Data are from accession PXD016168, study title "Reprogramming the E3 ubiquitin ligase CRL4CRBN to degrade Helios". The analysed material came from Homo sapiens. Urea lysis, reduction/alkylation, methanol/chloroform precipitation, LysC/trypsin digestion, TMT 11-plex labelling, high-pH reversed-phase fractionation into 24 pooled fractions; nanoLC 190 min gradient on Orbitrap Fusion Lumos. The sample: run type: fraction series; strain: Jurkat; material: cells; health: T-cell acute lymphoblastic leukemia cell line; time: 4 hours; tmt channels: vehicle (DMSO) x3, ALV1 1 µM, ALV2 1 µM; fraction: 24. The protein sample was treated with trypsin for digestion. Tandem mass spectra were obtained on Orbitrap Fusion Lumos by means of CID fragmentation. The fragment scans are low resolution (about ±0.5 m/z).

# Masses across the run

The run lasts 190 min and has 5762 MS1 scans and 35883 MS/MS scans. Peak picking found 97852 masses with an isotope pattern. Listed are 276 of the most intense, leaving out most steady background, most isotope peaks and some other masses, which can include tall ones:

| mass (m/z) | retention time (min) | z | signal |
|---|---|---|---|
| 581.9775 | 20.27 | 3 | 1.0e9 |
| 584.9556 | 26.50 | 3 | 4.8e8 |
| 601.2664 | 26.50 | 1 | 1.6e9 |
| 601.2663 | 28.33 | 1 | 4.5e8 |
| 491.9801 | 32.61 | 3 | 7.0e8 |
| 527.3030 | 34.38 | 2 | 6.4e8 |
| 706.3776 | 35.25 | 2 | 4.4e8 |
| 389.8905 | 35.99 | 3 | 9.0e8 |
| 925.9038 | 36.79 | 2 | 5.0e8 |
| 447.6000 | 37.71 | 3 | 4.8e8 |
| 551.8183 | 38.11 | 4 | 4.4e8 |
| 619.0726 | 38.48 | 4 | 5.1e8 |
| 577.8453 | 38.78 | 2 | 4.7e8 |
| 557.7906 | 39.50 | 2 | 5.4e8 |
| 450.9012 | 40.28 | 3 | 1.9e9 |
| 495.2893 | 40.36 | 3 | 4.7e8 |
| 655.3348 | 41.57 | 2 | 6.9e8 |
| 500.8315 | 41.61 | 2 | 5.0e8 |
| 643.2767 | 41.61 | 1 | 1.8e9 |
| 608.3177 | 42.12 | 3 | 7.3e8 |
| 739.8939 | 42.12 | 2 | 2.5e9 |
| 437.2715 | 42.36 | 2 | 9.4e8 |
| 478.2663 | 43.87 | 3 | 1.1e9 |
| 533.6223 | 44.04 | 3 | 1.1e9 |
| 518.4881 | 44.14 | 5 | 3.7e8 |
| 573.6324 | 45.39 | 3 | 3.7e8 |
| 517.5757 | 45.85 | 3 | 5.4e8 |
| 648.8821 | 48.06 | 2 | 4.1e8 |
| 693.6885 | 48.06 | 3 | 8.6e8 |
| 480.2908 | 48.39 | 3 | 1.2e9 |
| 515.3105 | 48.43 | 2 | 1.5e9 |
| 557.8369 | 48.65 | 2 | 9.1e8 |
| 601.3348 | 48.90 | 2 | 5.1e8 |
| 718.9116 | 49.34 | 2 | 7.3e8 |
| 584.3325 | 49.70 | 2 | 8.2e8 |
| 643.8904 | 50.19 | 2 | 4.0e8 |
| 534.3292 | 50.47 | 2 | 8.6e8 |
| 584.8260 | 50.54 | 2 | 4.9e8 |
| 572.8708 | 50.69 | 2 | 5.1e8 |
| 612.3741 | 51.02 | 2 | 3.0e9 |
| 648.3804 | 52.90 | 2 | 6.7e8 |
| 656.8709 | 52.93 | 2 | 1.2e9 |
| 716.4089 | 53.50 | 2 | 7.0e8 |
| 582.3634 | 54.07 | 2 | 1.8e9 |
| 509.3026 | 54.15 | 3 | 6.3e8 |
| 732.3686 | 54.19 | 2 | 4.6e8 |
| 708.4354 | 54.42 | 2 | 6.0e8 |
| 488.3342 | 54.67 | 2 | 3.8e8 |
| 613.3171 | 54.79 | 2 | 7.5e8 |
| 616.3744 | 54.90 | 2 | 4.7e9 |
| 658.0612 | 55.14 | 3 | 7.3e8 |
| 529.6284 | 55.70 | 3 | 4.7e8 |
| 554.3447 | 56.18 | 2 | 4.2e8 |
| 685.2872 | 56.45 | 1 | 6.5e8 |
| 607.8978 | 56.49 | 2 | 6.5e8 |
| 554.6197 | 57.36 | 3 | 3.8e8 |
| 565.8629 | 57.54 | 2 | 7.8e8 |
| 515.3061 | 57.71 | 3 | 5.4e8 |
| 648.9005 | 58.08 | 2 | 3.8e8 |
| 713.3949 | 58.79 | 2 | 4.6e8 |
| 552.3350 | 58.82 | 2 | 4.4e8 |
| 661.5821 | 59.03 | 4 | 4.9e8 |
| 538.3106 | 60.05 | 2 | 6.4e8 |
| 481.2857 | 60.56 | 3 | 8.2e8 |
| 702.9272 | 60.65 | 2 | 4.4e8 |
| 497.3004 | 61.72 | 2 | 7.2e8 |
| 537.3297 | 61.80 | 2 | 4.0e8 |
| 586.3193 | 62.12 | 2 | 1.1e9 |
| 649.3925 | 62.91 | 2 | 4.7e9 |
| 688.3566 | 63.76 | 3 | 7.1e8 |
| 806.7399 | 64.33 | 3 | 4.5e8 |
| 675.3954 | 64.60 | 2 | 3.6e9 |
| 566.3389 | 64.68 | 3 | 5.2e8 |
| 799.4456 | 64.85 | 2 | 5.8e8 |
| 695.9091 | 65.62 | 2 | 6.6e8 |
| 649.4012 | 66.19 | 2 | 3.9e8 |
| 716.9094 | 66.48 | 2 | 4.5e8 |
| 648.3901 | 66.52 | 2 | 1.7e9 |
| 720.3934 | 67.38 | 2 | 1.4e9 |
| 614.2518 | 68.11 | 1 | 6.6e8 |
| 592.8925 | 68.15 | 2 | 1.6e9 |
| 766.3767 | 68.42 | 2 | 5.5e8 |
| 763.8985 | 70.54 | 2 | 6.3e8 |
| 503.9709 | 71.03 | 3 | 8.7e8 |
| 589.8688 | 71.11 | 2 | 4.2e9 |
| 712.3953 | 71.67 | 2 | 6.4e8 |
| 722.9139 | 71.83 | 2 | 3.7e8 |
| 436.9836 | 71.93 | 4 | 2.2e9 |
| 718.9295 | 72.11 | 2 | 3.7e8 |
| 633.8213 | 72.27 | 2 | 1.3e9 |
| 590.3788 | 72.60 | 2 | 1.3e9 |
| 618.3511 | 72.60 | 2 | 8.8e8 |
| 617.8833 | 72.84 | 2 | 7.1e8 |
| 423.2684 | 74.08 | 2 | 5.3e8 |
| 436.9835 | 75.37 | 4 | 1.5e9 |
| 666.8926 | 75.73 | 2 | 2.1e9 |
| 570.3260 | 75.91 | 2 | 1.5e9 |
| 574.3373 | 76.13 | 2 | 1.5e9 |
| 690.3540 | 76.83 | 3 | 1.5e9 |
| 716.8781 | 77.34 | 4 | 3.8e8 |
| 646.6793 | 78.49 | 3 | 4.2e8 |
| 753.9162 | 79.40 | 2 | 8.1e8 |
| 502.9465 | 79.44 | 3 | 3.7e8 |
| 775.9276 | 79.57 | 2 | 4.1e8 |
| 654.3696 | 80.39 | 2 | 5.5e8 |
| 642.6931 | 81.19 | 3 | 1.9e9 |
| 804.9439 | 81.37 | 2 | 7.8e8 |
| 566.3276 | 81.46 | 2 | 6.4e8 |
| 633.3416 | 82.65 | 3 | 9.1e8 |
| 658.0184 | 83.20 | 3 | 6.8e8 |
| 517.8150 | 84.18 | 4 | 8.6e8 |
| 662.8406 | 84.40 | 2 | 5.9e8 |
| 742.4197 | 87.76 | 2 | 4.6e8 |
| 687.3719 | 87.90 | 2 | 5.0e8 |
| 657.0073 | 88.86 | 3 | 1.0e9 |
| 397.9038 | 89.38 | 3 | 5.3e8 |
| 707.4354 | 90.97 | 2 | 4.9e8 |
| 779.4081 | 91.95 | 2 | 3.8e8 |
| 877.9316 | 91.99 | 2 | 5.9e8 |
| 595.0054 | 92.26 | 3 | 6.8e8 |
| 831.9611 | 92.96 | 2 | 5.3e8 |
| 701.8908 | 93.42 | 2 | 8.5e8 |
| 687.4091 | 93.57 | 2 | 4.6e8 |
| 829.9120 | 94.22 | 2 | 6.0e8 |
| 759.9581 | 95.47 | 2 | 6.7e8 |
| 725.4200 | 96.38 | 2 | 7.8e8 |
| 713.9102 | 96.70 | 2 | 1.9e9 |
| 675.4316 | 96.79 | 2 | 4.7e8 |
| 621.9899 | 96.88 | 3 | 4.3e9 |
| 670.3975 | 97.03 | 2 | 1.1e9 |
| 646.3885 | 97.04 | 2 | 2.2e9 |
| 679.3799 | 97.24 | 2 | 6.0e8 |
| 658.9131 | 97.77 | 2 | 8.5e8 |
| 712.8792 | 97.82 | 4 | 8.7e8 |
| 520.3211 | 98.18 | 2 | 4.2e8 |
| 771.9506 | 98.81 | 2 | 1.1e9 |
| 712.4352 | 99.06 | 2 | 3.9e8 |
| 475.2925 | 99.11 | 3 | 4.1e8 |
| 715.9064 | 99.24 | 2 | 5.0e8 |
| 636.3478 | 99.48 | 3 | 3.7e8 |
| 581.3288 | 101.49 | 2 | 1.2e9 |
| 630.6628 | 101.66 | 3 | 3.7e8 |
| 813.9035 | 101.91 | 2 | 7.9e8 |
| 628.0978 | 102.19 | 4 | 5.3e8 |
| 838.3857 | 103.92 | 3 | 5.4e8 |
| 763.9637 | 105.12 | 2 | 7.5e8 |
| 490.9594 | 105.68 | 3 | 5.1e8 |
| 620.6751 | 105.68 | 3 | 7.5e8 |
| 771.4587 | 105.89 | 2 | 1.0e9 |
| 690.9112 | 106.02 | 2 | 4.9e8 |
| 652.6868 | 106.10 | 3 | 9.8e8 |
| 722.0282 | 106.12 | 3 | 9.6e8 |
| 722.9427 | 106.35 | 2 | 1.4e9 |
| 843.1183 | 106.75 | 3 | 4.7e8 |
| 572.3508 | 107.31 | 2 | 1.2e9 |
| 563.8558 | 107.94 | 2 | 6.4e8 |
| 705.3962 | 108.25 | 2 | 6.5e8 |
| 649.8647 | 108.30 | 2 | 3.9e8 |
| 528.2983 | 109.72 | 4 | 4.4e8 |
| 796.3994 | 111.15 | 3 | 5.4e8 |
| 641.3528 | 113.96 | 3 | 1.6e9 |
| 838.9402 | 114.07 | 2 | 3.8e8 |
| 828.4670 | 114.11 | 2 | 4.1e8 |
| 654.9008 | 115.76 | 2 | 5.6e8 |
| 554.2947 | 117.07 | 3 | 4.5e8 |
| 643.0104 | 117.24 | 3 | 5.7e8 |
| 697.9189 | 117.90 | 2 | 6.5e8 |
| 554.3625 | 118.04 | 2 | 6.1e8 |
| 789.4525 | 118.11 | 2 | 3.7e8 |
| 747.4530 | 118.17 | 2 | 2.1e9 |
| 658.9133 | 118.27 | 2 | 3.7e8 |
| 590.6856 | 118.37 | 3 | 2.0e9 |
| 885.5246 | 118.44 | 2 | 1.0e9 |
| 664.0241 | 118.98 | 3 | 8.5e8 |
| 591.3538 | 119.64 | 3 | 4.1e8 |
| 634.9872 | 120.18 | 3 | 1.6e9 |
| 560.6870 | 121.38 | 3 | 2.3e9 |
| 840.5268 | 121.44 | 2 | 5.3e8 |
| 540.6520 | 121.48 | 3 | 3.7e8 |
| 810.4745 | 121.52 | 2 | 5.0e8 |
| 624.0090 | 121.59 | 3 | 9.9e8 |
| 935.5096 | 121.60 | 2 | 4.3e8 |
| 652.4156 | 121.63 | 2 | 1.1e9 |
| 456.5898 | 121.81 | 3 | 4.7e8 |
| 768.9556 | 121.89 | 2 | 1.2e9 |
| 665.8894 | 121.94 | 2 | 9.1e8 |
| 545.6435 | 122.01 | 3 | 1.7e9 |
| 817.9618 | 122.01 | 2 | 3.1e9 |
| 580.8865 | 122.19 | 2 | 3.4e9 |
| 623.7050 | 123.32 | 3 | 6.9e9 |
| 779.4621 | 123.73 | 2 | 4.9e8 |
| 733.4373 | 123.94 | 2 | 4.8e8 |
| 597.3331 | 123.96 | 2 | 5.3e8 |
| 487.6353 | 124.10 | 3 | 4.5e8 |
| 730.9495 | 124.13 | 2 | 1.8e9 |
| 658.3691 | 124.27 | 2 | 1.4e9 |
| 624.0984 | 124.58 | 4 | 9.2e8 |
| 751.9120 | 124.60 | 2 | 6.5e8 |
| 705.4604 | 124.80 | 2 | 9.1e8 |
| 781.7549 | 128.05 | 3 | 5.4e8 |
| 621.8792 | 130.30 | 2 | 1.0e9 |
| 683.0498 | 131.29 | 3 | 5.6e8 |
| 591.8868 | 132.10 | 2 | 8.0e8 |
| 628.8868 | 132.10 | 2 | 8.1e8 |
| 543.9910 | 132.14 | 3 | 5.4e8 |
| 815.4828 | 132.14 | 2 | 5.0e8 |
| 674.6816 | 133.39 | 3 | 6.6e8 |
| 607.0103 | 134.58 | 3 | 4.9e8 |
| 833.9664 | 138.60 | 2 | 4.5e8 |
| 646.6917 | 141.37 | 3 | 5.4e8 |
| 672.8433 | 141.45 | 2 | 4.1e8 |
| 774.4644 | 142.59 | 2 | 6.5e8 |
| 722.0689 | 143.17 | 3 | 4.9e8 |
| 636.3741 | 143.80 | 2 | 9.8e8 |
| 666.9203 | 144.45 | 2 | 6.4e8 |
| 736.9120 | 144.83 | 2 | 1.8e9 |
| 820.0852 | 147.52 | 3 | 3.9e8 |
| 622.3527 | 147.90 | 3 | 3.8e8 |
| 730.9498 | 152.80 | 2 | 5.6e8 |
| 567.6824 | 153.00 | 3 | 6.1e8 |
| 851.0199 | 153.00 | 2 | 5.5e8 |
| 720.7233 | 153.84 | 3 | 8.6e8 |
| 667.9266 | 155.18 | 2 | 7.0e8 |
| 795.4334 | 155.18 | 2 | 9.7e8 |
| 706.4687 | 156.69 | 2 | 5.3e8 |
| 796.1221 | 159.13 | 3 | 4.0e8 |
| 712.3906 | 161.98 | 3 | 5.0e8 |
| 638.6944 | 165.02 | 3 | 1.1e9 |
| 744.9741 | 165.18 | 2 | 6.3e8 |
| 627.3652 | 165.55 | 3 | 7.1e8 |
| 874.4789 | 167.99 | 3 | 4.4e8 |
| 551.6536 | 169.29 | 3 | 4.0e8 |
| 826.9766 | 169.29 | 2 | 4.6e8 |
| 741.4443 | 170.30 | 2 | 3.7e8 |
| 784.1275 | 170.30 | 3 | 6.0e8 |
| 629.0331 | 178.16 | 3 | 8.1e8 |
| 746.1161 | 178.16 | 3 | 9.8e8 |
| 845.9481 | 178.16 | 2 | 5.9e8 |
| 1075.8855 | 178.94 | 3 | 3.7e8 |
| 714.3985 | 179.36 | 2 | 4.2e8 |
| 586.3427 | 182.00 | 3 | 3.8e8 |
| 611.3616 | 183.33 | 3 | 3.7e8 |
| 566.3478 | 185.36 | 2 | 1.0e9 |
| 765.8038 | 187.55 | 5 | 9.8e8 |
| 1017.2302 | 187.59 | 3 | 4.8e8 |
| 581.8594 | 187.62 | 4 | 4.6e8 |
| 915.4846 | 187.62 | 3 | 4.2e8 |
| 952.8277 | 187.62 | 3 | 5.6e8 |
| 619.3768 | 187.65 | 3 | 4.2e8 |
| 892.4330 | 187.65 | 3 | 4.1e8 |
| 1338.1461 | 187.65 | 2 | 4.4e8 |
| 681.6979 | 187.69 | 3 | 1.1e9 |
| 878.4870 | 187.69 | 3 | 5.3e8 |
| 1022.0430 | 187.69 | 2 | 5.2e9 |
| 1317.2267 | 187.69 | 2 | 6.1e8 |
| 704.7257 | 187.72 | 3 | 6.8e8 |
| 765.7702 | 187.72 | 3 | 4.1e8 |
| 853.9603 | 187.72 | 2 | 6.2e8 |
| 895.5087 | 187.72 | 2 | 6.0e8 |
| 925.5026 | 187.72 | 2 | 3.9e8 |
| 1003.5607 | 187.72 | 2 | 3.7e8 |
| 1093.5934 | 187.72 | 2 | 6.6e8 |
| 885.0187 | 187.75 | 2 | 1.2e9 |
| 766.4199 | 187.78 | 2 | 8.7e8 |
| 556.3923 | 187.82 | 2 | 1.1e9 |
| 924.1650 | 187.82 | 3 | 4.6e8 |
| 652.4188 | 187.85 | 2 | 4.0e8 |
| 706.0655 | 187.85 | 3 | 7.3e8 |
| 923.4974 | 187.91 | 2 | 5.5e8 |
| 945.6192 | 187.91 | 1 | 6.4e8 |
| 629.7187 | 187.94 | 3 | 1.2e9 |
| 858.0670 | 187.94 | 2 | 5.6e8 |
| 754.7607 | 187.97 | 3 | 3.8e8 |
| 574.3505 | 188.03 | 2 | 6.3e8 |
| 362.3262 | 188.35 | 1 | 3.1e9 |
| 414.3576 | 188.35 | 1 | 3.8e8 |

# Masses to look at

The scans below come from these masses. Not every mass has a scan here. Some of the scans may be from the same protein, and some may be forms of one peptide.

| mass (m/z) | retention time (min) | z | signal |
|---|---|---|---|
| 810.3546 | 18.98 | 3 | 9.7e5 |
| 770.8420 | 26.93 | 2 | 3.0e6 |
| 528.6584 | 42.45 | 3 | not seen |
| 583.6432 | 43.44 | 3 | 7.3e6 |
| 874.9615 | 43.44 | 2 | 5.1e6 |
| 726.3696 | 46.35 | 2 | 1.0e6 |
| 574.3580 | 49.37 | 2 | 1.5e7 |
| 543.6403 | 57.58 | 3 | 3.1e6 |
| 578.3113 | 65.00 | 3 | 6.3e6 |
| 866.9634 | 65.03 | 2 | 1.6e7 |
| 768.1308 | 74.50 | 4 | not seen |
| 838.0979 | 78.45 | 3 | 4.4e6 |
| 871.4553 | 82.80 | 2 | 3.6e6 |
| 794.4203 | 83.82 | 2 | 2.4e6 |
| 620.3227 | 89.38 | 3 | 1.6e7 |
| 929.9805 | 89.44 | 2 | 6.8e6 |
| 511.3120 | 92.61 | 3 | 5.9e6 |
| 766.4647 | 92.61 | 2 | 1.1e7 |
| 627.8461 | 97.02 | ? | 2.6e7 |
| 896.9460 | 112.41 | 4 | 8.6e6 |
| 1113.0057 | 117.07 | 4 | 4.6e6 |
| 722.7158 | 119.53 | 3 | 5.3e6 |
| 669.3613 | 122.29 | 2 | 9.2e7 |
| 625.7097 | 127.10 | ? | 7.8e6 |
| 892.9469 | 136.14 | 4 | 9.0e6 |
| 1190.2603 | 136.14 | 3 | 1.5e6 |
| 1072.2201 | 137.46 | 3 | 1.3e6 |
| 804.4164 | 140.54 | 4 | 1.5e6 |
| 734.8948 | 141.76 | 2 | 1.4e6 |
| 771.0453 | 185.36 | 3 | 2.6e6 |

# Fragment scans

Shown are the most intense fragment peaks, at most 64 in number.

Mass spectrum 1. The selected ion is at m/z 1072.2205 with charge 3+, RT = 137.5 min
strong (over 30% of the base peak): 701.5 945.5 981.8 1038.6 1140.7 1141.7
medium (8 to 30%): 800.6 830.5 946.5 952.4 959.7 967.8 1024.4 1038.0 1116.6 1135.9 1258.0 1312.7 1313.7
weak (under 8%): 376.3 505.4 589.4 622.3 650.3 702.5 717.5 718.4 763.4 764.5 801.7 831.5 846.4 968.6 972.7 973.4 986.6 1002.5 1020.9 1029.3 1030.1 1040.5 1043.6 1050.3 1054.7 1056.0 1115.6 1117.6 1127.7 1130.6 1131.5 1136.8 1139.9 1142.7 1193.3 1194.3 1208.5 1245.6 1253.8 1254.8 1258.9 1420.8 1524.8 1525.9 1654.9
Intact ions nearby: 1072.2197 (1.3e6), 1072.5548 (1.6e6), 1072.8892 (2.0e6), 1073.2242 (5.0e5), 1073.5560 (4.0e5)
Suggested sequence: [TMT6plex]-ETEQIN[Deamidated]GNPVPDENGHIPGWVPVEK[TMT6plex] (95%)
Source protein: RNA ligase 1 (RLIG1, Q8N999)
Explained peaks:
m/z 376.3: y1
m/z 505.4: y2
m/z 701.5: y4
m/z 800.6: y5
m/z 986.6: y6
m/z 1043.6: y7
m/z 1140.7: y8
m/z 1253.8: y9
m/z 952.4: y15^2
m/z 1050.3: y17^2
m/z 1135.9: y19^2
m/z 1193.3: y20^2
m/z 589.4: b3
m/z 717.5: b4
m/z 830.5: b5
m/z 945.5: b6
m/z 1002.5: b7
m/z 1116.6: b8
m/z 1312.7: b10
m/z 1524.8: b12
m/z 981.8: b16^2
m/z 1038.0: b17^2
m/z 1258.0: b21^2
m/z 702.5: y4 13C
m/z 718.4: b4 13C
m/z 801.7: y5 13C
m/z 831.5: b5 13C
m/z 946.5: b6 13C
m/z 1117.6: b8 13C
m/z 1141.7: y8 13C
m/z 1254.8: y9 13C
m/z 1525.9: b12 13C

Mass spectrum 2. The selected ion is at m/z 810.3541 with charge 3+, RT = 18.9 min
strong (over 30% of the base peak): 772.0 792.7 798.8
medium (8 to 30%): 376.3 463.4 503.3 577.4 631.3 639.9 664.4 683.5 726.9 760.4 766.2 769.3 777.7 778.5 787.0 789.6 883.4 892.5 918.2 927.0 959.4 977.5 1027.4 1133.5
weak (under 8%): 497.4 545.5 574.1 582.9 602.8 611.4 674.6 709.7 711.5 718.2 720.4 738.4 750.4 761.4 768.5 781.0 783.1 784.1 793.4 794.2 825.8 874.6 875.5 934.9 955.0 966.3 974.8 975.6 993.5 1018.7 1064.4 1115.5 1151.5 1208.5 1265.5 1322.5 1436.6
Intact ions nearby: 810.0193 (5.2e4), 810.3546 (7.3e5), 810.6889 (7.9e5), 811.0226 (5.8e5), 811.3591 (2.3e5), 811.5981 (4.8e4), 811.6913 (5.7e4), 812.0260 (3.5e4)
Suggested sequence: [TMT6plex]-MSGGS[Phospho]TM[Oxidation]SSGGGNTNNSNSK[TMT6plex] (90%) or [TMT6plex]-M[Oxidation]S[Phospho]GGSTMSSGGGNTNNSNSK[TMT6plex] (5%)
Same sequence; the site is what is uncertain.
Source protein: LIM domain-binding protein 1 (LDB1, Q86U70)
Explained peaks (best match):
m/z 376.3: y1
m/z 463.4: y2
m/z 577.4: y3
m/z 664.4: y4
m/z 778.5: y5
m/z 892.5: y6
m/z 993.5: y7
m/z 497.4: y7^2
m/z 582.9: y9^2
m/z 611.4: y10^2
m/z 639.9: y11^2
m/z 683.5: y12^2
m/z 726.9: y13^2
m/z 977.5: b7
m/z 1064.4: b8
m/z 1151.5: b9
m/z 1208.5: b10
m/z 1265.5: b11
m/z 1322.5: b12
m/z 1436.6: b13
m/z 769.3: b14^2
m/z 883.4: b16^2
m/z 927.0: b17^2
m/z 1027.4: b19^2
m/z 959.4: b7-H2O
m/z 1133.5: b9-H2O
m/z 720.4: b14-H3PO4^2
m/z 918.2: b17-H2O^2
m/z 760.4: y5-H2O or b14-H2O^2

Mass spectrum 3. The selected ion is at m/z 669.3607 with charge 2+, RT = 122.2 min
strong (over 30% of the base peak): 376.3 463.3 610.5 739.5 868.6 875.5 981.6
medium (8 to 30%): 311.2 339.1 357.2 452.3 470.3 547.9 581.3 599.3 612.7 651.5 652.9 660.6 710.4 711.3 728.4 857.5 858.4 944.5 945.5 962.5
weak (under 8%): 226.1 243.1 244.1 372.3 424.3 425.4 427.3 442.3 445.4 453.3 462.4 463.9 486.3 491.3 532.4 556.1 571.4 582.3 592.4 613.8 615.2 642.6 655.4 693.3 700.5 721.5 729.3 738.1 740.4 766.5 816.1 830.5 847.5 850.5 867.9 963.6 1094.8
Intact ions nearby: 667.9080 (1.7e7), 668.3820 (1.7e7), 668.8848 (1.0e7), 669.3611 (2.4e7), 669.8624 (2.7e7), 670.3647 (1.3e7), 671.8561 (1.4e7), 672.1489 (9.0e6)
Suggested sequence: ENILEEFSK[TMT6plex] (99%)
Source protein: Heterogeneous nuclear ribonucleoprotein R (HNRNPR, O43390)
Explained peaks:
m/z 376.3: y1
m/z 463.3: y2
m/z 610.5: y3
m/z 739.5: y4
m/z 868.6: y5
m/z 981.6: y6
m/z 491.3: y6^2
m/z 1094.8: y7
m/z 547.9: y7^2
m/z 244.1: b2
m/z 357.2: b3
m/z 470.3: b4
m/z 599.3: b5
m/z 728.4: b6
m/z 875.5: b7
m/z 962.5: b8
m/z 445.4: y2-H2O
m/z 592.4: y3-H2O
m/z 721.5: y4-H2O
m/z 850.5: y5-H2O
m/z 226.1: b2-H2O
m/z 339.1: b3-H2O
m/z 452.3: b4-H2O
m/z 581.3: b5-H2O
m/z 710.4: b6-H2O
m/z 857.5: b7-H2O
m/z 858.4: b7-NH3
m/z 944.5: b8-H2O
m/z 442.3: a4
m/z 571.4: a5
m/z 847.5: a7
m/z 660.6: parent-H2O^2
m/z 729.3: b6 13C
m/z 740.4: y4 13C

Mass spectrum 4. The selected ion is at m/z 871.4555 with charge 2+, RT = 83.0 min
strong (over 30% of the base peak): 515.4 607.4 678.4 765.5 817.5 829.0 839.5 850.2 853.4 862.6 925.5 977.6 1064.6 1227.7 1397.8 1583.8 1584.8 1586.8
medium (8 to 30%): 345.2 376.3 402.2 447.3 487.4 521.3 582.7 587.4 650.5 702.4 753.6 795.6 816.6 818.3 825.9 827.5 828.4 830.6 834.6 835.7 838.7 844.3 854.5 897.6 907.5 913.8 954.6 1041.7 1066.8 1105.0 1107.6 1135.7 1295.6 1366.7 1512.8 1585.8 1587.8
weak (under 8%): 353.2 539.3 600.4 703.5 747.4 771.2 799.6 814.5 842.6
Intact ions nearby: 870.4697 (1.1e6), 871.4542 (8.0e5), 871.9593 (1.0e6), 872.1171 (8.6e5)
Suggested sequence: [TMT6plex]-DGIYSC[Carbamidomethyl]PIC[Carbamidomethyl]AK[TMT6plex] (99%)
Source protein: Zinc finger protein 292 (ZNF292, O60281)
Explained peaks:
m/z 376.3: y1
m/z 447.3: y2
m/z 607.4: y3
m/z 817.5: y5
m/z 977.6: y6
m/z 1064.6: y7
m/z 1227.7: y8
m/z 1397.8: y10
m/z 345.2: b1
m/z 402.2: b2
m/z 515.4: b3
m/z 678.4: b4
m/z 765.5: b5
m/z 925.5: b6
m/z 1135.7: b8
m/z 1295.6: b9
m/z 1366.7: b10
m/z 702.4: y4-H2O
m/z 799.6: y5-H2O
m/z 747.4: b5-H2O
m/z 907.5: b6-H2O
m/z 487.4: a3
m/z 650.5: a4
m/z 1107.6: a8
m/z 862.6: parent-H2O^2
m/z 818.3: y5 13C

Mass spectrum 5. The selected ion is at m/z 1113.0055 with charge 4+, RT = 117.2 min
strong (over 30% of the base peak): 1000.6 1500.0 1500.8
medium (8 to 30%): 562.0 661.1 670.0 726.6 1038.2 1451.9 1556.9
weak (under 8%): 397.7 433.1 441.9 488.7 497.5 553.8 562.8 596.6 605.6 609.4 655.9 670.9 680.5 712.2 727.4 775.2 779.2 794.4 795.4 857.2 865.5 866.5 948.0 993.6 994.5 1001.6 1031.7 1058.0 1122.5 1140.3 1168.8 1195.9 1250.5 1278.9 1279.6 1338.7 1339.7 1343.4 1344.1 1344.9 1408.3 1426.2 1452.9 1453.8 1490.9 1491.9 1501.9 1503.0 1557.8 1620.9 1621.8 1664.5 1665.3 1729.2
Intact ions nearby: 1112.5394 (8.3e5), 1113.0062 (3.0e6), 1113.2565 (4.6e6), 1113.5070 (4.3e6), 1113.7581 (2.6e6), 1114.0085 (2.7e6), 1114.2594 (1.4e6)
Suggested sequence: [TMT6plex]-LHEANAQESEIPSEEGYC[Carbamidomethyl]DFNSRPNENSYC[Carbamidomethyl]YQLLR (90%)
Source protein: Zinc finger and BTB domain-containing protein 10 (ZBTB10, Q96DT7)
Explained peaks:
m/z 1556.9: y12
m/z 779.2: y12^2
m/z 1250.5: y19^2
m/z 1278.9: y20^2
m/z 1343.4: y21^2
m/z 1500.0: y24^2
m/z 1038.2: y25^3
m/z 1664.5: y27^2
m/z 680.5: b4
m/z 794.4: b5
m/z 865.5: b6
m/z 993.6: b7
m/z 497.5: b7^2
m/z 562.0: b8^2
m/z 605.6: b9^2
m/z 670.0: b10^2
m/z 1451.9: b11
m/z 726.6: b11^2
m/z 1490.9: y24-H2O^2
m/z 661.1: b10-H2O^2
m/z 795.4: b5 13C
m/z 866.5: b6 13C
m/z 1452.9: b11 13C
m/z 1557.8: y12 13C

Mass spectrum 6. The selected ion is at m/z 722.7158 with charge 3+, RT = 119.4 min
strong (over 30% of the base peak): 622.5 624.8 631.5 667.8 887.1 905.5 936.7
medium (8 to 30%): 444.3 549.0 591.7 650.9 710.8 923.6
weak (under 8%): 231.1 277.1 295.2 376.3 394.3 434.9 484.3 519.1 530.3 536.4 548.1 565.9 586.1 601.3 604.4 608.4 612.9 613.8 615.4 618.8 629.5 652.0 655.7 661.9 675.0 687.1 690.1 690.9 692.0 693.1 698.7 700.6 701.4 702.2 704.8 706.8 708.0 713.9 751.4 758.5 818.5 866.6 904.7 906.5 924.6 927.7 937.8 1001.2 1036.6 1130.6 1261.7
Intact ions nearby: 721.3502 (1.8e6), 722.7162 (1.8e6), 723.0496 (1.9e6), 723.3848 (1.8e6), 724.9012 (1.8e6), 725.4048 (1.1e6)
Suggested sequence: [TMT6plex]-DVEGSTSPQIGDK[TMT6plex]VEF (99%)
Source protein: Cold shock domain-containing protein E1 (CSDE1, O75534)
Explained peaks:
m/z 295.2: y2
m/z 394.3: y3
m/z 751.4: y4
m/z 866.6: y5
m/z 923.6: y6
m/z 1036.6: y7
m/z 1261.7: y9
m/z 631.5: y9^2
m/z 675.0: y10^2
m/z 444.3: b2
m/z 818.5: b6
m/z 905.5: b7
m/z 1130.6: b9
m/z 565.9: b9^2
m/z 622.5: b10^2
m/z 650.9: b11^2
m/z 887.1: b13^2
m/z 936.7: b14^2
m/z 1001.2: b15^2
m/z 277.1: y2-H2O
m/z 924.6: y6 13C

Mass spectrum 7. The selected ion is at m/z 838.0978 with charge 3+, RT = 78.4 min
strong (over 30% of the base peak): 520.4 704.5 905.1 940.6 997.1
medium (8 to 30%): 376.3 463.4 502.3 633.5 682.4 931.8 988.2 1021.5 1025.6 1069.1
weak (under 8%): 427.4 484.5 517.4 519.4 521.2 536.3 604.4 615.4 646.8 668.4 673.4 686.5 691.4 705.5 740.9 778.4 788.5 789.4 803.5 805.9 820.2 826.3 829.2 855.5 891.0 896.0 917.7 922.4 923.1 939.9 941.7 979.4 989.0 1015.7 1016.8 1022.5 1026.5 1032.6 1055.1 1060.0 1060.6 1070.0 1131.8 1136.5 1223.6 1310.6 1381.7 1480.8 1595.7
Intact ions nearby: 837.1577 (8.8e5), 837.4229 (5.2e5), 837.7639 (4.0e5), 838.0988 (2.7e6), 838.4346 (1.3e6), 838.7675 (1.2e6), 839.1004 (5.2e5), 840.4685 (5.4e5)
Suggested sequence: [TMT6plex]-EGTSSSGSVDSSAVDNVALGSK[TMT6plex] (99%)
Source protein: Zinc finger BED domain-containing protein 6 (ZBED6, P86452)
Explained peaks:
m/z 376.3: y1
m/z 463.4: y2
m/z 520.4: y3
m/z 633.5: y4
m/z 704.5: y5
m/z 803.5: y6
m/z 917.7: y7
m/z 1032.6: y8
m/z 1131.8: y9
m/z 517.4: b3
m/z 604.4: b4
m/z 691.4: b5
m/z 778.4: b6
m/z 922.4: b8
m/z 1021.5: b9
m/z 1136.5: b10
m/z 1223.6: b11
m/z 1310.6: b12
m/z 1381.7: b13
m/z 1480.8: b14
m/z 740.9: b14^2
m/z 1595.7: b15
m/z 855.5: b16^2
m/z 905.1: b17^2
m/z 940.6: b18^2
m/z 997.1: b19^2
m/z 1025.6: b20^2
m/z 502.3: y3-H2O
m/z 615.4: y4-H2O
m/z 686.5: y5-H2O
m/z 673.4: b5-H2O
m/z 682.4: b13-H2O^2
m/z 896.0: b17-H2O^2
m/z 931.8: b18-H2O^2
m/z 988.2: b19-H2O^2
m/z 521.2: y3 13C
m/z 705.5: y5 13C
m/z 1022.5: b9 13C

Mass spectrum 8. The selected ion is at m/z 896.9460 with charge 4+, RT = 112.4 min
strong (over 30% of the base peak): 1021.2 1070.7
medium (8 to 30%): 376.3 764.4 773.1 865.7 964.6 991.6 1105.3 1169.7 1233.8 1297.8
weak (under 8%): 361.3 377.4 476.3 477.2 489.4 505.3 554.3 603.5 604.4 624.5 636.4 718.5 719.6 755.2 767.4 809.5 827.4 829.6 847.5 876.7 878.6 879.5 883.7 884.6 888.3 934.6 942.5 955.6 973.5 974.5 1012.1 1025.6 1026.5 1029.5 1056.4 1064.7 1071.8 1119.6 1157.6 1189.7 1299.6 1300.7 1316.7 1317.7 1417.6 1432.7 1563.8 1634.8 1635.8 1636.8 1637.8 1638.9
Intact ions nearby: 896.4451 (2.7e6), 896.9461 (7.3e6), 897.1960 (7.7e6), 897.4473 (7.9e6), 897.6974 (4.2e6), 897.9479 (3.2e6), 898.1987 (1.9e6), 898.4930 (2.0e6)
Suggested sequence: [TMT6plex]-ADDM[Oxidation]PPVQGTVAEHSFLPAEQQGSEDNLK[TMT6plex] (90%)
Source protein: Biorientation of chromosomes in cell division protein 1-like 1 (BOD1L1, Q8NFC6)
Explained peaks:
m/z 376.3: y1
m/z 489.4: y2
m/z 603.5: y3
m/z 718.5: y4
m/z 934.6: y6
m/z 991.6: y7
m/z 1119.6: y8
m/z 624.5: y9^2
m/z 773.1: y12^2
m/z 964.6: b16^2
m/z 1021.2: b17^2
m/z 1105.3: b19^2
m/z 1169.7: b20^2
m/z 1233.8: b21^2
m/z 1297.8: b22^2
m/z 973.5: y7-H2O
m/z 974.5: y7-NH3
m/z 1070.7: y17-H2O^2
m/z 955.6: b16-H2O^2
m/z 1012.1: b17-H2O^2
m/z 377.4: y1 13C
m/z 604.4: y3 13C
m/z 719.6: y4 13C

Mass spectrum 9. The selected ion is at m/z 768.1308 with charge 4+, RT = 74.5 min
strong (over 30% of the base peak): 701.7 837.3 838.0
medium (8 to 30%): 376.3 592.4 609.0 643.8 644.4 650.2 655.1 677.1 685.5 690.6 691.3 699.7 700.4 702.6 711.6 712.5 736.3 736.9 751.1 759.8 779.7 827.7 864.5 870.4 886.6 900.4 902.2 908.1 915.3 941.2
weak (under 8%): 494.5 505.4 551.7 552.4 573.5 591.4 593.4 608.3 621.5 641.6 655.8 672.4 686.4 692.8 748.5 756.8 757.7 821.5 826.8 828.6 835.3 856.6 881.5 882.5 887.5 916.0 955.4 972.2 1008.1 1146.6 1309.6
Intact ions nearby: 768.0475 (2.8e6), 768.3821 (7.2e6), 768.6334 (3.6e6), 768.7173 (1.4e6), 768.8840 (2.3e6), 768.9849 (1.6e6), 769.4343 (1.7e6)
Suggested sequence: YSVLQQHAEANGVDGVDALDTASHTNK[TMT6plex] (99%)
Source protein: Sortilin (SORT1, Q99523)
Explained peaks:
m/z 376.3: y1
m/z 494.5: y7^2
m/z 608.3: y9^2
m/z 643.8: y10^2
m/z 701.7: y11^2
m/z 751.1: y12^2
m/z 779.7: y13^2
m/z 837.3: y14^2
m/z 915.3: y16^2
m/z 972.2: y17^2
m/z 621.5: b11^2
m/z 650.2: b12^2
m/z 699.7: b13^2
m/z 756.8: b14^2
m/z 690.6: b13-H2O^2
m/z 886.6: y6 or y15^2

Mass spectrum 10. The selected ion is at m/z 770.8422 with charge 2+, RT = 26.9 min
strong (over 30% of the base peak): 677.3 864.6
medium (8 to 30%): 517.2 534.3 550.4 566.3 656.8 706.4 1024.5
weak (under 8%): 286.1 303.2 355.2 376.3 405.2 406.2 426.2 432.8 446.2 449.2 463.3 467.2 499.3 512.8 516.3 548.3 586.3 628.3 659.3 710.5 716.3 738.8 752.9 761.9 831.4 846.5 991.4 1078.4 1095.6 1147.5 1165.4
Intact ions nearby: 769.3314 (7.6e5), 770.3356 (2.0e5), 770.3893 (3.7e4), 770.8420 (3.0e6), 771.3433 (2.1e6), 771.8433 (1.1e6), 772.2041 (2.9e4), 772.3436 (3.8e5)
Suggested sequence: [Acetyl]-SVGC[Carbamidomethyl]AC[Carbamidomethyl]PGC[Carbamidomethyl]SSK[TMT6plex] (99%)
Source protein: LIM domain-binding protein 1 (LDB1, Q86U70)
Explained peaks:
m/z 376.3: y1
m/z 463.3: y2
m/z 550.4: y3
m/z 710.5: y4
m/z 864.6: y6
m/z 1024.5: y7
m/z 512.8: y7^2
m/z 1095.6: y8
m/z 548.3: y8^2
m/z 628.3: y9^2
m/z 656.8: y10^2
m/z 706.4: y11^2
m/z 286.1: b3
m/z 446.2: b4
m/z 517.2: b5
m/z 677.3: b6
m/z 831.4: b8
m/z 991.4: b9
m/z 1078.4: b10
m/z 846.5: y6-H2O
m/z 499.3: b5-H2O
m/z 659.3: b6-H2O
m/z 1147.5: b11-H2O
m/z 761.9: parent-H2O^2

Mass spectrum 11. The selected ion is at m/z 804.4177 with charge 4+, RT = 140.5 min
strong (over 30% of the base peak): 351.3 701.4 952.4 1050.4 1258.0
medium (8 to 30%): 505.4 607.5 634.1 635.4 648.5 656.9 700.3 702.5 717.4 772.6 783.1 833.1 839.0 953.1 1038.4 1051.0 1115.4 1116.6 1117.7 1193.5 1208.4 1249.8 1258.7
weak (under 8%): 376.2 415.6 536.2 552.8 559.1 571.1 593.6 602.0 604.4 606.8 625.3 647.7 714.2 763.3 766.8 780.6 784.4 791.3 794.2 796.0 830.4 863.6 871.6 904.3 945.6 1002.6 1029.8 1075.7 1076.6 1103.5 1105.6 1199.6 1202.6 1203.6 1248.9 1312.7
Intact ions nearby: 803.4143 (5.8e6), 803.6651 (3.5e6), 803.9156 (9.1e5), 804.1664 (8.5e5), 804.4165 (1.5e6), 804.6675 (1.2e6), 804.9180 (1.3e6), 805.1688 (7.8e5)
The same neutral mass as scan 1, at another charge, but 3 min later. The peaks in common include scan 1's b17^2, b21^2, y1, y2, y4, y15^2, y17^2 and y20^2.
Suggested sequence: [TMT6plex]-ETEQIN[Deamidated]GNPVPDENGHIPGWVPVEK[TMT6plex] (95%)
Source protein: RNA ligase 1 (RLIG1, Q8N999)
Explained peaks:
m/z 376.2: y1
m/z 505.4: y2
m/z 604.4: y3
m/z 701.4: y4
m/z 351.3: y4^2
m/z 952.4: y15^2
m/z 1050.4: y17^2
m/z 1193.5: y20^2
m/z 1249.8: y21^2
m/z 953.1: y24^3
m/z 717.4: b4
m/z 830.4: b5
m/z 945.6: b6
m/z 1002.6: b7
m/z 1116.6: b8
m/z 607.5: b9^2
m/z 1312.7: b10
m/z 656.9: b10^2
m/z 1038.4: b17^2
m/z 1115.4: b19^2
m/z 1208.4: b20^2
m/z 1258.0: b21^2
m/z 772.6: y12-H2O^2
m/z 702.5: y4 13C
m/z 1117.7: b8 13C

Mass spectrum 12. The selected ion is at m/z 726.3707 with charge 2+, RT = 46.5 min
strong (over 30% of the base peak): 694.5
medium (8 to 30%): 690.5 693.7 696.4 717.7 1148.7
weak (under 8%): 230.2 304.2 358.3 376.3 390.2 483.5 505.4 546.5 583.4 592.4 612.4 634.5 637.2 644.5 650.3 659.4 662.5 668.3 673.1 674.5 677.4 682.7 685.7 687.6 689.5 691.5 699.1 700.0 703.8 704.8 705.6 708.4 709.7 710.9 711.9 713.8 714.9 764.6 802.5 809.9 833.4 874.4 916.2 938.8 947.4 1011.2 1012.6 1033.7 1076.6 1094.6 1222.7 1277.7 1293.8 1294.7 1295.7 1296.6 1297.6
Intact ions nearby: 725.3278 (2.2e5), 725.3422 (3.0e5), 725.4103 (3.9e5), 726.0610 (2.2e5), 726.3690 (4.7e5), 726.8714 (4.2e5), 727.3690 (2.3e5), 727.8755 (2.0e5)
Suggested sequence: [TMT6plex]-QFSIQAEDER (90%)
Source protein: E3 ubiquitin-protein ligase TRIP12 (TRIP12, Q14669)
Explained peaks:
m/z 304.2: y2
m/z 1094.6: y9
m/z 705.6: b4
m/z 1033.7: b7
m/z 1148.7: b8
m/z 1277.7: b9
m/z 1076.6: y9-H2O
m/z 677.4: a4
m/z 717.7: parent-H2O^2

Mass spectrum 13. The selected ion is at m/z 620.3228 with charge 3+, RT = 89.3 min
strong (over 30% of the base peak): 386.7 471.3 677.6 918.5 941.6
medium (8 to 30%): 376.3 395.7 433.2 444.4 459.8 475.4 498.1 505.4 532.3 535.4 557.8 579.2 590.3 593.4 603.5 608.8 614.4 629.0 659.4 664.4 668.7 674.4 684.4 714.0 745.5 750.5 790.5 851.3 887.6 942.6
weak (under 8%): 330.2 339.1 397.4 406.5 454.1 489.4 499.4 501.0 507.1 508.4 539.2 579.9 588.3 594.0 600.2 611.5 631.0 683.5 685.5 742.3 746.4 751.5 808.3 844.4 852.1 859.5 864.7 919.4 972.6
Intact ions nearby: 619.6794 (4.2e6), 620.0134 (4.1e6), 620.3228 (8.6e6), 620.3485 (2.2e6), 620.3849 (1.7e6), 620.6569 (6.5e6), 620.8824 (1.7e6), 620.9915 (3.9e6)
Suggested sequence: [TMT6plex]-C[Carbamidomethyl]AESLQPVAAAVEER (99%)
Source protein: Biorientation of chromosomes in cell division protein 1-like 1 (BOD1L1, Q8NFC6)
Explained peaks:
m/z 433.2: y3
m/z 532.3: y4
m/z 603.5: y5
m/z 674.4: y6
m/z 745.5: y7
m/z 941.6: y9
m/z 471.3: y9^2
m/z 535.4: y10^2
m/z 590.3: b3
m/z 677.6: b4
m/z 790.5: b5
m/z 918.5: b6
m/z 508.4: b7^2
m/z 557.8: b8^2
m/z 593.4: b9^2
m/z 629.0: b10^2
m/z 664.4: b11^2
m/z 714.0: b12^2
m/z 659.4: b4-H2O
m/z 614.4: parent-H2O^3
m/z 746.4: y7 13C
m/z 919.4: b6 13C
m/z 942.6: y9 13C

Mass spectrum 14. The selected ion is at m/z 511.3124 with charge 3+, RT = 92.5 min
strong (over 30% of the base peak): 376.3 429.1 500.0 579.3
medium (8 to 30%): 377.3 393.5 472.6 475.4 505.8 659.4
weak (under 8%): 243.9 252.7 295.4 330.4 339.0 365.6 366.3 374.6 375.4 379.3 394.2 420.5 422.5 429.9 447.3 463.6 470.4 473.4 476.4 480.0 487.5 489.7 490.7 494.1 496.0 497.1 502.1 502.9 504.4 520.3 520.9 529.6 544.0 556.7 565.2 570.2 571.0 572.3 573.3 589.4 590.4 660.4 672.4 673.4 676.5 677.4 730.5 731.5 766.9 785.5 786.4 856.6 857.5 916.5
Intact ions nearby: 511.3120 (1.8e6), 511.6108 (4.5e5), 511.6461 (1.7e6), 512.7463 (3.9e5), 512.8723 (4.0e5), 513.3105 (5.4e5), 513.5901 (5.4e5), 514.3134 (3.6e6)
Suggested sequence: [TMT6plex]-NLTNLASNVK[TMT6plex] (99%)
Source protein: Zinc finger and BTB domain-containing protein 10 (ZBTB10, Q96DT7)
Explained peaks:
m/z 376.3: y1
m/z 475.4: y2
m/z 589.4: y3
m/z 676.5: y4
m/z 672.4: b4
m/z 785.5: b5
m/z 393.5: b5^2
m/z 856.6: b6
m/z 429.1: b6^2
m/z 472.6: b7^2
m/z 579.3: b9^2
m/z 659.4: y4-NH3
m/z 730.5: y5-NH3
m/z 505.8: parent-H2O^3
m/z 377.3: y1 13C

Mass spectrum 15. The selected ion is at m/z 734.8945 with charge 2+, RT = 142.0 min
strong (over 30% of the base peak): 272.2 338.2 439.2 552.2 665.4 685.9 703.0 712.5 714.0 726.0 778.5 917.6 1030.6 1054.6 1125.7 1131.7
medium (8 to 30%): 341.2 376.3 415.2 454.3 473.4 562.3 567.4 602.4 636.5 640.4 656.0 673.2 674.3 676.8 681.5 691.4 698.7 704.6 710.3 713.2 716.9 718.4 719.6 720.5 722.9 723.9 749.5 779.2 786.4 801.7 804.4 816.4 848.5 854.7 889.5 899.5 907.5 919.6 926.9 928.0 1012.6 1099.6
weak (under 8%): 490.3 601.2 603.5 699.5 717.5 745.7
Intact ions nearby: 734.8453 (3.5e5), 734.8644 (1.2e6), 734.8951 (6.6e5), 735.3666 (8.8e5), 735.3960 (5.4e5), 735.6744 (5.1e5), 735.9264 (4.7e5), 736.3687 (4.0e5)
Suggested sequence: [TMT6plex]-FMQIVAPDYR (95%)
Source protein: Zinc finger BED domain-containing protein 6 (ZBED6, P86452)
Explained peaks:
m/z 338.2: y2
m/z 720.5: y6
m/z 636.5: b3
m/z 749.5: b4
m/z 848.5: b5
m/z 919.6: b6
m/z 1131.7: b8
m/z 490.3: b2-H2O
m/z 726.0: parent-H2O^2

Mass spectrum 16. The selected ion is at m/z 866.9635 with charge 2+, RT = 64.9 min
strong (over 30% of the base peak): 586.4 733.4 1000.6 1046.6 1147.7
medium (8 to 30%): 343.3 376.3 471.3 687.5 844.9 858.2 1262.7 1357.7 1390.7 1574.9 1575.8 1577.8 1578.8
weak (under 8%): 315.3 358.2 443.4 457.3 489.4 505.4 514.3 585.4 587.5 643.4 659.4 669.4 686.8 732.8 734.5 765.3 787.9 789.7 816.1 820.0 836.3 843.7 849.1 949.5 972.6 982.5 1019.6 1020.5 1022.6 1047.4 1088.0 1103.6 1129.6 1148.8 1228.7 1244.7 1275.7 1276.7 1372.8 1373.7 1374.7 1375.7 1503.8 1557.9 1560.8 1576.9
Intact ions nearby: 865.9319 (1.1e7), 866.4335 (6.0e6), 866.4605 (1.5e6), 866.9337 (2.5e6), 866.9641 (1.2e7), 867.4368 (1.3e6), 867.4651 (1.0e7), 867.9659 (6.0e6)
Suggested sequence: [TMT6plex]-LQDTPSEPMEK[TMT6plex] (99%)
Source protein: Probable RNA-binding protein 19 (RBM19, Q9Y4C8)
Explained peaks:
m/z 376.3: y1
m/z 505.4: y2
m/z 733.4: y4
m/z 949.5: y6
m/z 1046.6: y7
m/z 1147.7: y8
m/z 1262.7: y9
m/z 1390.7: y10
m/z 343.3: b1
m/z 471.3: b2
m/z 586.4: b3
m/z 687.5: b4
m/z 1000.6: b7
m/z 1228.7: b9
m/z 1357.7: b10
m/z 358.2: y1-H2O
m/z 1129.6: y8-H2O
m/z 1244.7: y9-H2O
m/z 1373.7: y10-NH3
m/z 669.4: b4-H2O
m/z 982.5: b7-H2O
m/z 315.3: a1
m/z 443.4: a2
m/z 659.4: a4
m/z 972.6: a7
m/z 858.2: parent-H2O^2
m/z 587.5: b3 13C
m/z 734.5: y4 13C
m/z 1047.4: y7 13C
m/z 1148.8: y8 13C
m/z 1374.7: y10-NH3 13C

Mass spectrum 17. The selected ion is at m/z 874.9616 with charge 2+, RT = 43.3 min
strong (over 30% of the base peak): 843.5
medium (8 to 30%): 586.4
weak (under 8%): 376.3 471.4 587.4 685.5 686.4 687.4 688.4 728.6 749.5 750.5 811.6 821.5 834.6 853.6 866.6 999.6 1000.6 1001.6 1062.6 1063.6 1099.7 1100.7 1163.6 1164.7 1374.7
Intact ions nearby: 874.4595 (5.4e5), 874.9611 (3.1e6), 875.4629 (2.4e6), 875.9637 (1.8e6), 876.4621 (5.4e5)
Against scan 16, the neutral mass is about 16.00 Da heavier. The peaks in common include scan 16's b2, b3, b4, b7 and y1. Moved by the same mass: that scan's y4 to 749.5, y8 to 1163.6.
Suggested sequence: [TMT6plex]-LQDTPSEPM[Oxidation]EK[TMT6plex] (90%)
Source protein: Probable RNA-binding protein 19 (RBM19, Q9Y4C8)
Explained peaks:
m/z 376.3: y1
m/z 749.5: y4
m/z 1163.6: y8
m/z 471.4: b2
m/z 586.4: b3
m/z 687.4: b4
m/z 1000.6: b7
m/z 843.5: a6

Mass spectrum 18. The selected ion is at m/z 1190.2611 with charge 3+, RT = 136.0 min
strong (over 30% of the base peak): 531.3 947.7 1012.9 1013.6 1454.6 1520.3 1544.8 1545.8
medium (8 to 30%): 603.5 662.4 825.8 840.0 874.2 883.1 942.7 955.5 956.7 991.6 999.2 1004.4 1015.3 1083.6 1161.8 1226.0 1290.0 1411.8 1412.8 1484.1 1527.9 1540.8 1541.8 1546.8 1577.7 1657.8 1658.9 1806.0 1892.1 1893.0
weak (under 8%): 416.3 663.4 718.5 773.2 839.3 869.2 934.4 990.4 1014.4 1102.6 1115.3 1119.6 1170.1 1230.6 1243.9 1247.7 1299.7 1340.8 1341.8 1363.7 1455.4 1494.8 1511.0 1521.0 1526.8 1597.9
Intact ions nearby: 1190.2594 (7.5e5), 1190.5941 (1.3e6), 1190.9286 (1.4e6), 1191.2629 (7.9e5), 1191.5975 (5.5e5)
Compared with scan 8, this peptide measures about 15.99 Da lighter. Shared peaks include scan 8's y3, y4, y7, y8 and y12^2. Shifted by that mass, divided by the ion's charge: that scan's b16^2 to 956.7, b17^2 to 1012.9, b20^2 to 1161.8, b21^2 to 1226.0, b22^2 to 1290.0.
Suggested sequence: [TMT6plex]-ADDMPPVQGTVAEHSFLPAEQQGSEDNLK[TMT6plex] (99%)
Source protein: Biorientation of chromosomes in cell division protein 1-like 1 (BOD1L1, Q8NFC6)
Explained peaks:
m/z 603.5: y3
m/z 718.5: y4
m/z 991.6: y7
m/z 1119.6: y8
m/z 1247.7: y9
m/z 1544.8: y12
m/z 773.2: y12^2
m/z 1657.8: y13
m/z 1892.1: y15
m/z 1015.3: y16^2
m/z 1115.3: y18^2
m/z 1243.9: y21^2
m/z 1454.6: y25^2
m/z 1520.3: y26^2
m/z 1577.7: y27^2
m/z 416.3: b2
m/z 531.3: b3
m/z 662.4: b4
m/z 955.5: b7
m/z 1083.6: b8
m/z 1340.8: b11
m/z 1411.8: b12
m/z 1540.8: b13
m/z 883.1: b15^2
m/z 956.7: b16^2
m/z 1012.9: b17^2
m/z 1161.8: b20^2
m/z 1226.0: b21^2
m/z 1290.0: b22^2
m/z 1484.1: b26^2
m/z 1102.6: y8-NH3
m/z 1230.6: y9-NH3
m/z 1526.8: y12-H2O
m/z 1527.9: y12-NH3
m/z 1511.0: y26-H2O^2
m/z 874.2: b15-H2O^2
m/z 947.7: b16-H2O^2
m/z 663.4: b4 13C
m/z 1341.8: b11 13C
m/z 1541.8: b13 13C
m/z 1545.8: y12 13C
m/z 1658.9: y13 13C
m/z 1893.0: y15 13C

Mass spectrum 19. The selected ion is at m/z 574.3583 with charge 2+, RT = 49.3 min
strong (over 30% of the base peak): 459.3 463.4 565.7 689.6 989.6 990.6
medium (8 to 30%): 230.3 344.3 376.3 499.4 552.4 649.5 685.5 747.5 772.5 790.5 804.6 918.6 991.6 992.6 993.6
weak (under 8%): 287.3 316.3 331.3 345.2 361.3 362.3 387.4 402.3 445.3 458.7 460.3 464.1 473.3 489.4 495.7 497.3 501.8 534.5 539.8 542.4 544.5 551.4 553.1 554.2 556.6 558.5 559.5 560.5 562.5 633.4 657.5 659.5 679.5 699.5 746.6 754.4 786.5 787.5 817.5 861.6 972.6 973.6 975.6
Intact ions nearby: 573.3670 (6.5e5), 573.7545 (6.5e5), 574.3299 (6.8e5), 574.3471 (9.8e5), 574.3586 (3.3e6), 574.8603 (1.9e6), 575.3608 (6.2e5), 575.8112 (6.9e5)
Suggested sequence: [TMT6plex]-GDLGLSK[TMT6plex] (55%) or [TMT6plex]-GTTPVSK[TMT6plex] (5%)
Another sequence also explains some of the peaks.
Explained peaks (best match):
m/z 376.3: y1
m/z 463.4: y2
m/z 633.4: y4
m/z 746.6: y5
m/z 861.6: y6
m/z 287.3: b1
m/z 402.3: b2
m/z 685.5: b5
m/z 772.5: b6
m/z 558.5: y3-H2O
m/z 559.5: y3-NH3
m/z 657.5: a5
m/z 565.7: parent-H2O^2

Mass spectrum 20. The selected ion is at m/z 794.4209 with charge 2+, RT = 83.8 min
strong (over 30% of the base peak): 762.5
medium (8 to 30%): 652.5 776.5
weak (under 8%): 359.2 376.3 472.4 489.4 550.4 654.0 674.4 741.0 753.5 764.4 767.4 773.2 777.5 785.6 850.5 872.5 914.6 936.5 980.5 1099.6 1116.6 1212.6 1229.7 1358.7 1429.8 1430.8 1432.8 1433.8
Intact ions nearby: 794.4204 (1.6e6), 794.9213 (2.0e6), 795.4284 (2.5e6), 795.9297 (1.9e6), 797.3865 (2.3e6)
Suggested sequence: [TMT6plex]-ELSDM[Oxidation]DYLK[TMT6plex] (99%)
Source protein: Probable RNA-binding protein 19 (RBM19, Q9Y4C8)
Explained peaks:
m/z 376.3: y1
m/z 489.4: y2
m/z 652.5: y3
m/z 914.6: y5
m/z 674.4: b4
m/z 936.5: b6
m/z 785.6: parent-H2O^2

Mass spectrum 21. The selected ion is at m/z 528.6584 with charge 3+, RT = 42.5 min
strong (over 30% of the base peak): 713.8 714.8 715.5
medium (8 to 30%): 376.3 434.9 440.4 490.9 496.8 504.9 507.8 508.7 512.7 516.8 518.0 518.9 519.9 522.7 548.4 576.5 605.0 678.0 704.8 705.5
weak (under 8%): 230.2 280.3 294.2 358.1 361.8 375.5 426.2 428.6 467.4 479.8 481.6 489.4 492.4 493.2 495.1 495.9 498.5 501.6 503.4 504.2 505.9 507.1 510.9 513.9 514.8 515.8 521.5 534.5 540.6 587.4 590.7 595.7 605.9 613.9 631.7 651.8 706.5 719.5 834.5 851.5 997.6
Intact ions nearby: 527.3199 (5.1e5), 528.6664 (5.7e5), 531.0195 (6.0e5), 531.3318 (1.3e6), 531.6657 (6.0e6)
Suggested sequence: [TMT6plex]-K[TMT6plex]YEESLK[TMT6plex] (98%)
Source protein: Probable ATP-dependent RNA helicase DDX60 (DDX60, Q8IY21)
Explained peaks:
m/z 376.3: y1
m/z 489.4: y2
m/z 576.5: y3
m/z 705.5: y4
m/z 834.5: y5
m/z 997.6: y6
m/z 587.4: b1
m/z 440.4: b3^2
m/z 504.9: b4^2
m/z 548.4: b5^2
m/z 605.0: b6^2
m/z 851.5: a3
m/z 522.7: parent-H2O^3
m/z 706.5: y4 13C

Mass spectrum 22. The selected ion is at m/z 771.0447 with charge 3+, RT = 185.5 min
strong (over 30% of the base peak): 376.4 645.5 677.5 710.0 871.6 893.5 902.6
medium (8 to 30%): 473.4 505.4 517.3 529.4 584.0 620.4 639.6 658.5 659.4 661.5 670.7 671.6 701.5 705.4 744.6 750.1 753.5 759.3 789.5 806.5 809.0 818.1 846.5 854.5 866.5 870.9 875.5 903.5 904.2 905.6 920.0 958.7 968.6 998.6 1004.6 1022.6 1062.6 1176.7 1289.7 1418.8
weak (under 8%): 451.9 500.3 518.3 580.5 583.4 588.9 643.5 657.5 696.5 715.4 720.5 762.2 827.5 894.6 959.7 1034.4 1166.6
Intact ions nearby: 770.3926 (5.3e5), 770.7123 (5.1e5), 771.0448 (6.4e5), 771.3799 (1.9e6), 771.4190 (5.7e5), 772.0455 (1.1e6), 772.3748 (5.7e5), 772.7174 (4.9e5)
Suggested sequence: [TMT6plex]-DALEMIC[Carbamidomethyl]NLESEGDEK[TMT6plex] (99%)
Source protein: Zinc finger protein 292 (ZNF292, O60281)
Explained peaks:
m/z 376.4: y1
m/z 505.4: y2
m/z 620.4: y3
m/z 677.5: y4
m/z 806.5: y5
m/z 893.5: y6
m/z 1022.6: y7
m/z 705.4: y10^2
m/z 762.2: y11^2
m/z 827.5: y12^2
m/z 529.4: b3
m/z 658.5: b4
m/z 789.5: b5
m/z 902.6: b6
m/z 451.9: b6^2
m/z 1062.6: b7
m/z 1176.7: b8
m/z 588.9: b8^2
m/z 1289.7: b9
m/z 645.5: b9^2
m/z 1418.8: b10
m/z 710.0: b10^2
m/z 818.1: b12^2
m/z 846.5: b13^2
m/z 904.2: b14^2
m/z 968.6: b15^2
m/z 875.5: y6-H2O
m/z 1004.6: y7-H2O
m/z 696.5: y10-H2O^2
m/z 744.6: b11-H2O^2
m/z 809.0: b12-H2O^2
m/z 894.6: y6 13C
m/z 903.5: b6 13C

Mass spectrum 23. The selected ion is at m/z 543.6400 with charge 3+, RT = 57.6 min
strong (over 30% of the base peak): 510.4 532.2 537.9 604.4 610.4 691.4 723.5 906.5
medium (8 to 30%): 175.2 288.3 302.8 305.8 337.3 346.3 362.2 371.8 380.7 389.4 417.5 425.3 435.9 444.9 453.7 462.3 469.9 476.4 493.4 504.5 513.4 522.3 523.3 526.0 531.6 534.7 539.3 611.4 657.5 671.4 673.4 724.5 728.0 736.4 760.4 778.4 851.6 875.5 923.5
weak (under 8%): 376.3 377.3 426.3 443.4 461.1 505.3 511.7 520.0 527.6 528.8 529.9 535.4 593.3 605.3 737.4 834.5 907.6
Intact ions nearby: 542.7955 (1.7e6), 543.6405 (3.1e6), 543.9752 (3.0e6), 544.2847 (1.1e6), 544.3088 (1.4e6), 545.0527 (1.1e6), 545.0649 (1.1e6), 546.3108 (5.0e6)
Suggested sequence: [TMT6plex]-FVQSSQLANHIR (99%)
Source protein: Zinc finger and BTB domain-containing protein 17 (ZBTB17, Q13105)
Explained peaks:
m/z 175.2: y1
m/z 288.3: y2
m/z 425.3: y3
m/z 539.3: y4
m/z 610.4: y5
m/z 305.8: y5^2
m/z 723.5: y6
m/z 362.2: y6^2
m/z 851.6: y7
m/z 469.9: y8^2
m/z 513.4: y9^2
m/z 377.3: b1
m/z 476.4: b2
m/z 604.4: b3
m/z 691.4: b4
m/z 778.4: b5
m/z 906.5: b6
m/z 453.7: b6^2
m/z 510.4: b7^2
m/z 671.4: b10^2
m/z 728.0: b11^2
m/z 522.3: y4-NH3
m/z 593.3: y5-NH3
m/z 834.5: y7-NH3
m/z 504.5: y9-H2O^2
m/z 760.4: b5-H2O
m/z 444.9: b6-H2O^2
m/z 537.9: parent-H2O^3
m/z 605.3: b3 13C
m/z 611.4: y5 13C
m/z 724.5: y6 13C
m/z 907.6: b6 13C

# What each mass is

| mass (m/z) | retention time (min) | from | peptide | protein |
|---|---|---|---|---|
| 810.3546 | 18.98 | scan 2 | [TMT6plex]-MSGGS[Phospho]TM[Oxidation]SSGGGNTNNSNSK[TMT6plex] (site uncertain) | LDB1 |
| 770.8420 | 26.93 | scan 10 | [Acetyl]-SVGC[Carbamidomethyl]AC[Carbamidomethyl]PGC[Carbamidomethyl]SSK[TMT6plex] | LDB1 |
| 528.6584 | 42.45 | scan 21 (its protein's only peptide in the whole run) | [TMT6plex]-K[TMT6plex]YEESLK[TMT6plex] | DDX60 (rests on one peptide) |
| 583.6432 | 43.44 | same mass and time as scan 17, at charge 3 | [TMT6plex]-LQDTPSEPM[Oxidation]EK[TMT6plex] | RBM19 |
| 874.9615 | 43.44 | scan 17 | [TMT6plex]-LQDTPSEPM[Oxidation]EK[TMT6plex] | RBM19 |
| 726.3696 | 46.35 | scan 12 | [TMT6plex]-QFSIQAEDER | TRIP12 |
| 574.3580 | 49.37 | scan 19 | [TMT6plex]-GDLGLSK[TMT6plex] (uncertain) | - |
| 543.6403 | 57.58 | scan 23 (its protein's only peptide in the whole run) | [TMT6plex]-FVQSSQLANHIR | ZBTB17 (rests on one peptide) |
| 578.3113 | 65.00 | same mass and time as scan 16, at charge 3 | [TMT6plex]-LQDTPSEPMEK[TMT6plex] | RBM19 |
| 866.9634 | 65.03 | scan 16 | [TMT6plex]-LQDTPSEPMEK[TMT6plex] | RBM19 |
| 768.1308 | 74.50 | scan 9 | YSVLQQHAEANGVDGVDALDTASHTNK[TMT6plex] | SORT1 |
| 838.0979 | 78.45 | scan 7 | [TMT6plex]-EGTSSSGSVDSSAVDNVALGSK[TMT6plex] | ZBED6 |
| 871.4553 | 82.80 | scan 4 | [TMT6plex]-DGIYSC[Carbamidomethyl]PIC[Carbamidomethyl]AK[TMT6plex] | ZNF292 |
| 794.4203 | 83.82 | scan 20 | [TMT6plex]-ELSDM[Oxidation]DYLK[TMT6plex] | RBM19 |
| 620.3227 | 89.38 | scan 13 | [TMT6plex]-C[Carbamidomethyl]AESLQPVAAAVEER | BOD1L1 |
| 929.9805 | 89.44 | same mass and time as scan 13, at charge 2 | [TMT6plex]-C[Carbamidomethyl]AESLQPVAAAVEER | BOD1L1 |
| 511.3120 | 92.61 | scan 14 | [TMT6plex]-NLTNLASNVK[TMT6plex] | ZBTB10 |
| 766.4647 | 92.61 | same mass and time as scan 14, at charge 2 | [TMT6plex]-NLTNLASNVK[TMT6plex] | ZBTB10 |
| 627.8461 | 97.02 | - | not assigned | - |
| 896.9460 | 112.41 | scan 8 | [TMT6plex]-ADDM[Oxidation]PPVQGTVAEHSFLPAEQQGSEDNLK[TMT6plex] | BOD1L1 |
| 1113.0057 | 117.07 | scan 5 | [TMT6plex]-LHEANAQESEIPSEEGYC[Carbamidomethyl]DFNSRPNENSYC[Carbamidomethyl]YQLLR | ZBTB10 |
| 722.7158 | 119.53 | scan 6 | [TMT6plex]-DVEGSTSPQIGDK[TMT6plex]VEF | CSDE1 |
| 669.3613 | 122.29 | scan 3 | ENILEEFSK[TMT6plex] | HNRNPR |
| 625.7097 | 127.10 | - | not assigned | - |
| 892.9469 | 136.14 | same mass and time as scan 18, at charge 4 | [TMT6plex]-ADDMPPVQGTVAEHSFLPAEQQGSEDNLK[TMT6plex] | BOD1L1 |
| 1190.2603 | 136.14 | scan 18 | [TMT6plex]-ADDMPPVQGTVAEHSFLPAEQQGSEDNLK[TMT6plex] | BOD1L1 |
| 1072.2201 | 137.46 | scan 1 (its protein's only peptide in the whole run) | [TMT6plex]-ETEQIN[Deamidated]GNPVPDENGHIPGWVPVEK[TMT6plex] | RLIG1 (rests on one peptide) |
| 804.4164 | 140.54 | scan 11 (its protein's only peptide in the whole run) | [TMT6plex]-ETEQIN[Deamidated]GNPVPDENGHIPGWVPVEK[TMT6plex] | RLIG1 (rests on one peptide) |
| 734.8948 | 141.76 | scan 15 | [TMT6plex]-FMQIVAPDYR | ZBED6 |
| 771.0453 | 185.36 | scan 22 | [TMT6plex]-DALEMIC[Carbamidomethyl]NLESEGDEK[TMT6plex] | ZNF292 |

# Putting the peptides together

- Scans 2 and 10: 2 peptides of LIM domain-binding protein 1 (LDB1, Q86U70). These scans cover residues 2-13 and 301-320 of its 411 residues.
- Scans 4 and 22: 2 peptides of Zinc finger protein 292 (ZNF292, O60281). These scans cover residues 255-270 and 566-576 of its 2723 residues.
- Scans 5 and 14: 2 peptides of Zinc finger and BTB domain-containing protein 10 (ZBTB10, Q96DT7). These scans cover residues 318-352 and 506-515 of its 871 residues.
- Scans 7 and 15: 2 peptides of Zinc finger BED domain-containing protein 6 (ZBED6, P86452). These scans cover residues 436-445 and 835-856 of its 979 residues.
- Scans 8, 13 and 18: 2 peptides of Biorientation of chromosomes in cell division protein 1-like 1 (BOD1L1, Q8NFC6). These scans cover residues 2164-2178 and 2536-2564 of its 3051 residues.
- Scans 16, 17 and 20: 2 peptides of Probable RNA-binding protein 19 (RBM19, Q9Y4C8). These scans cover residues 204-212 and 672-682 of its 960 residues.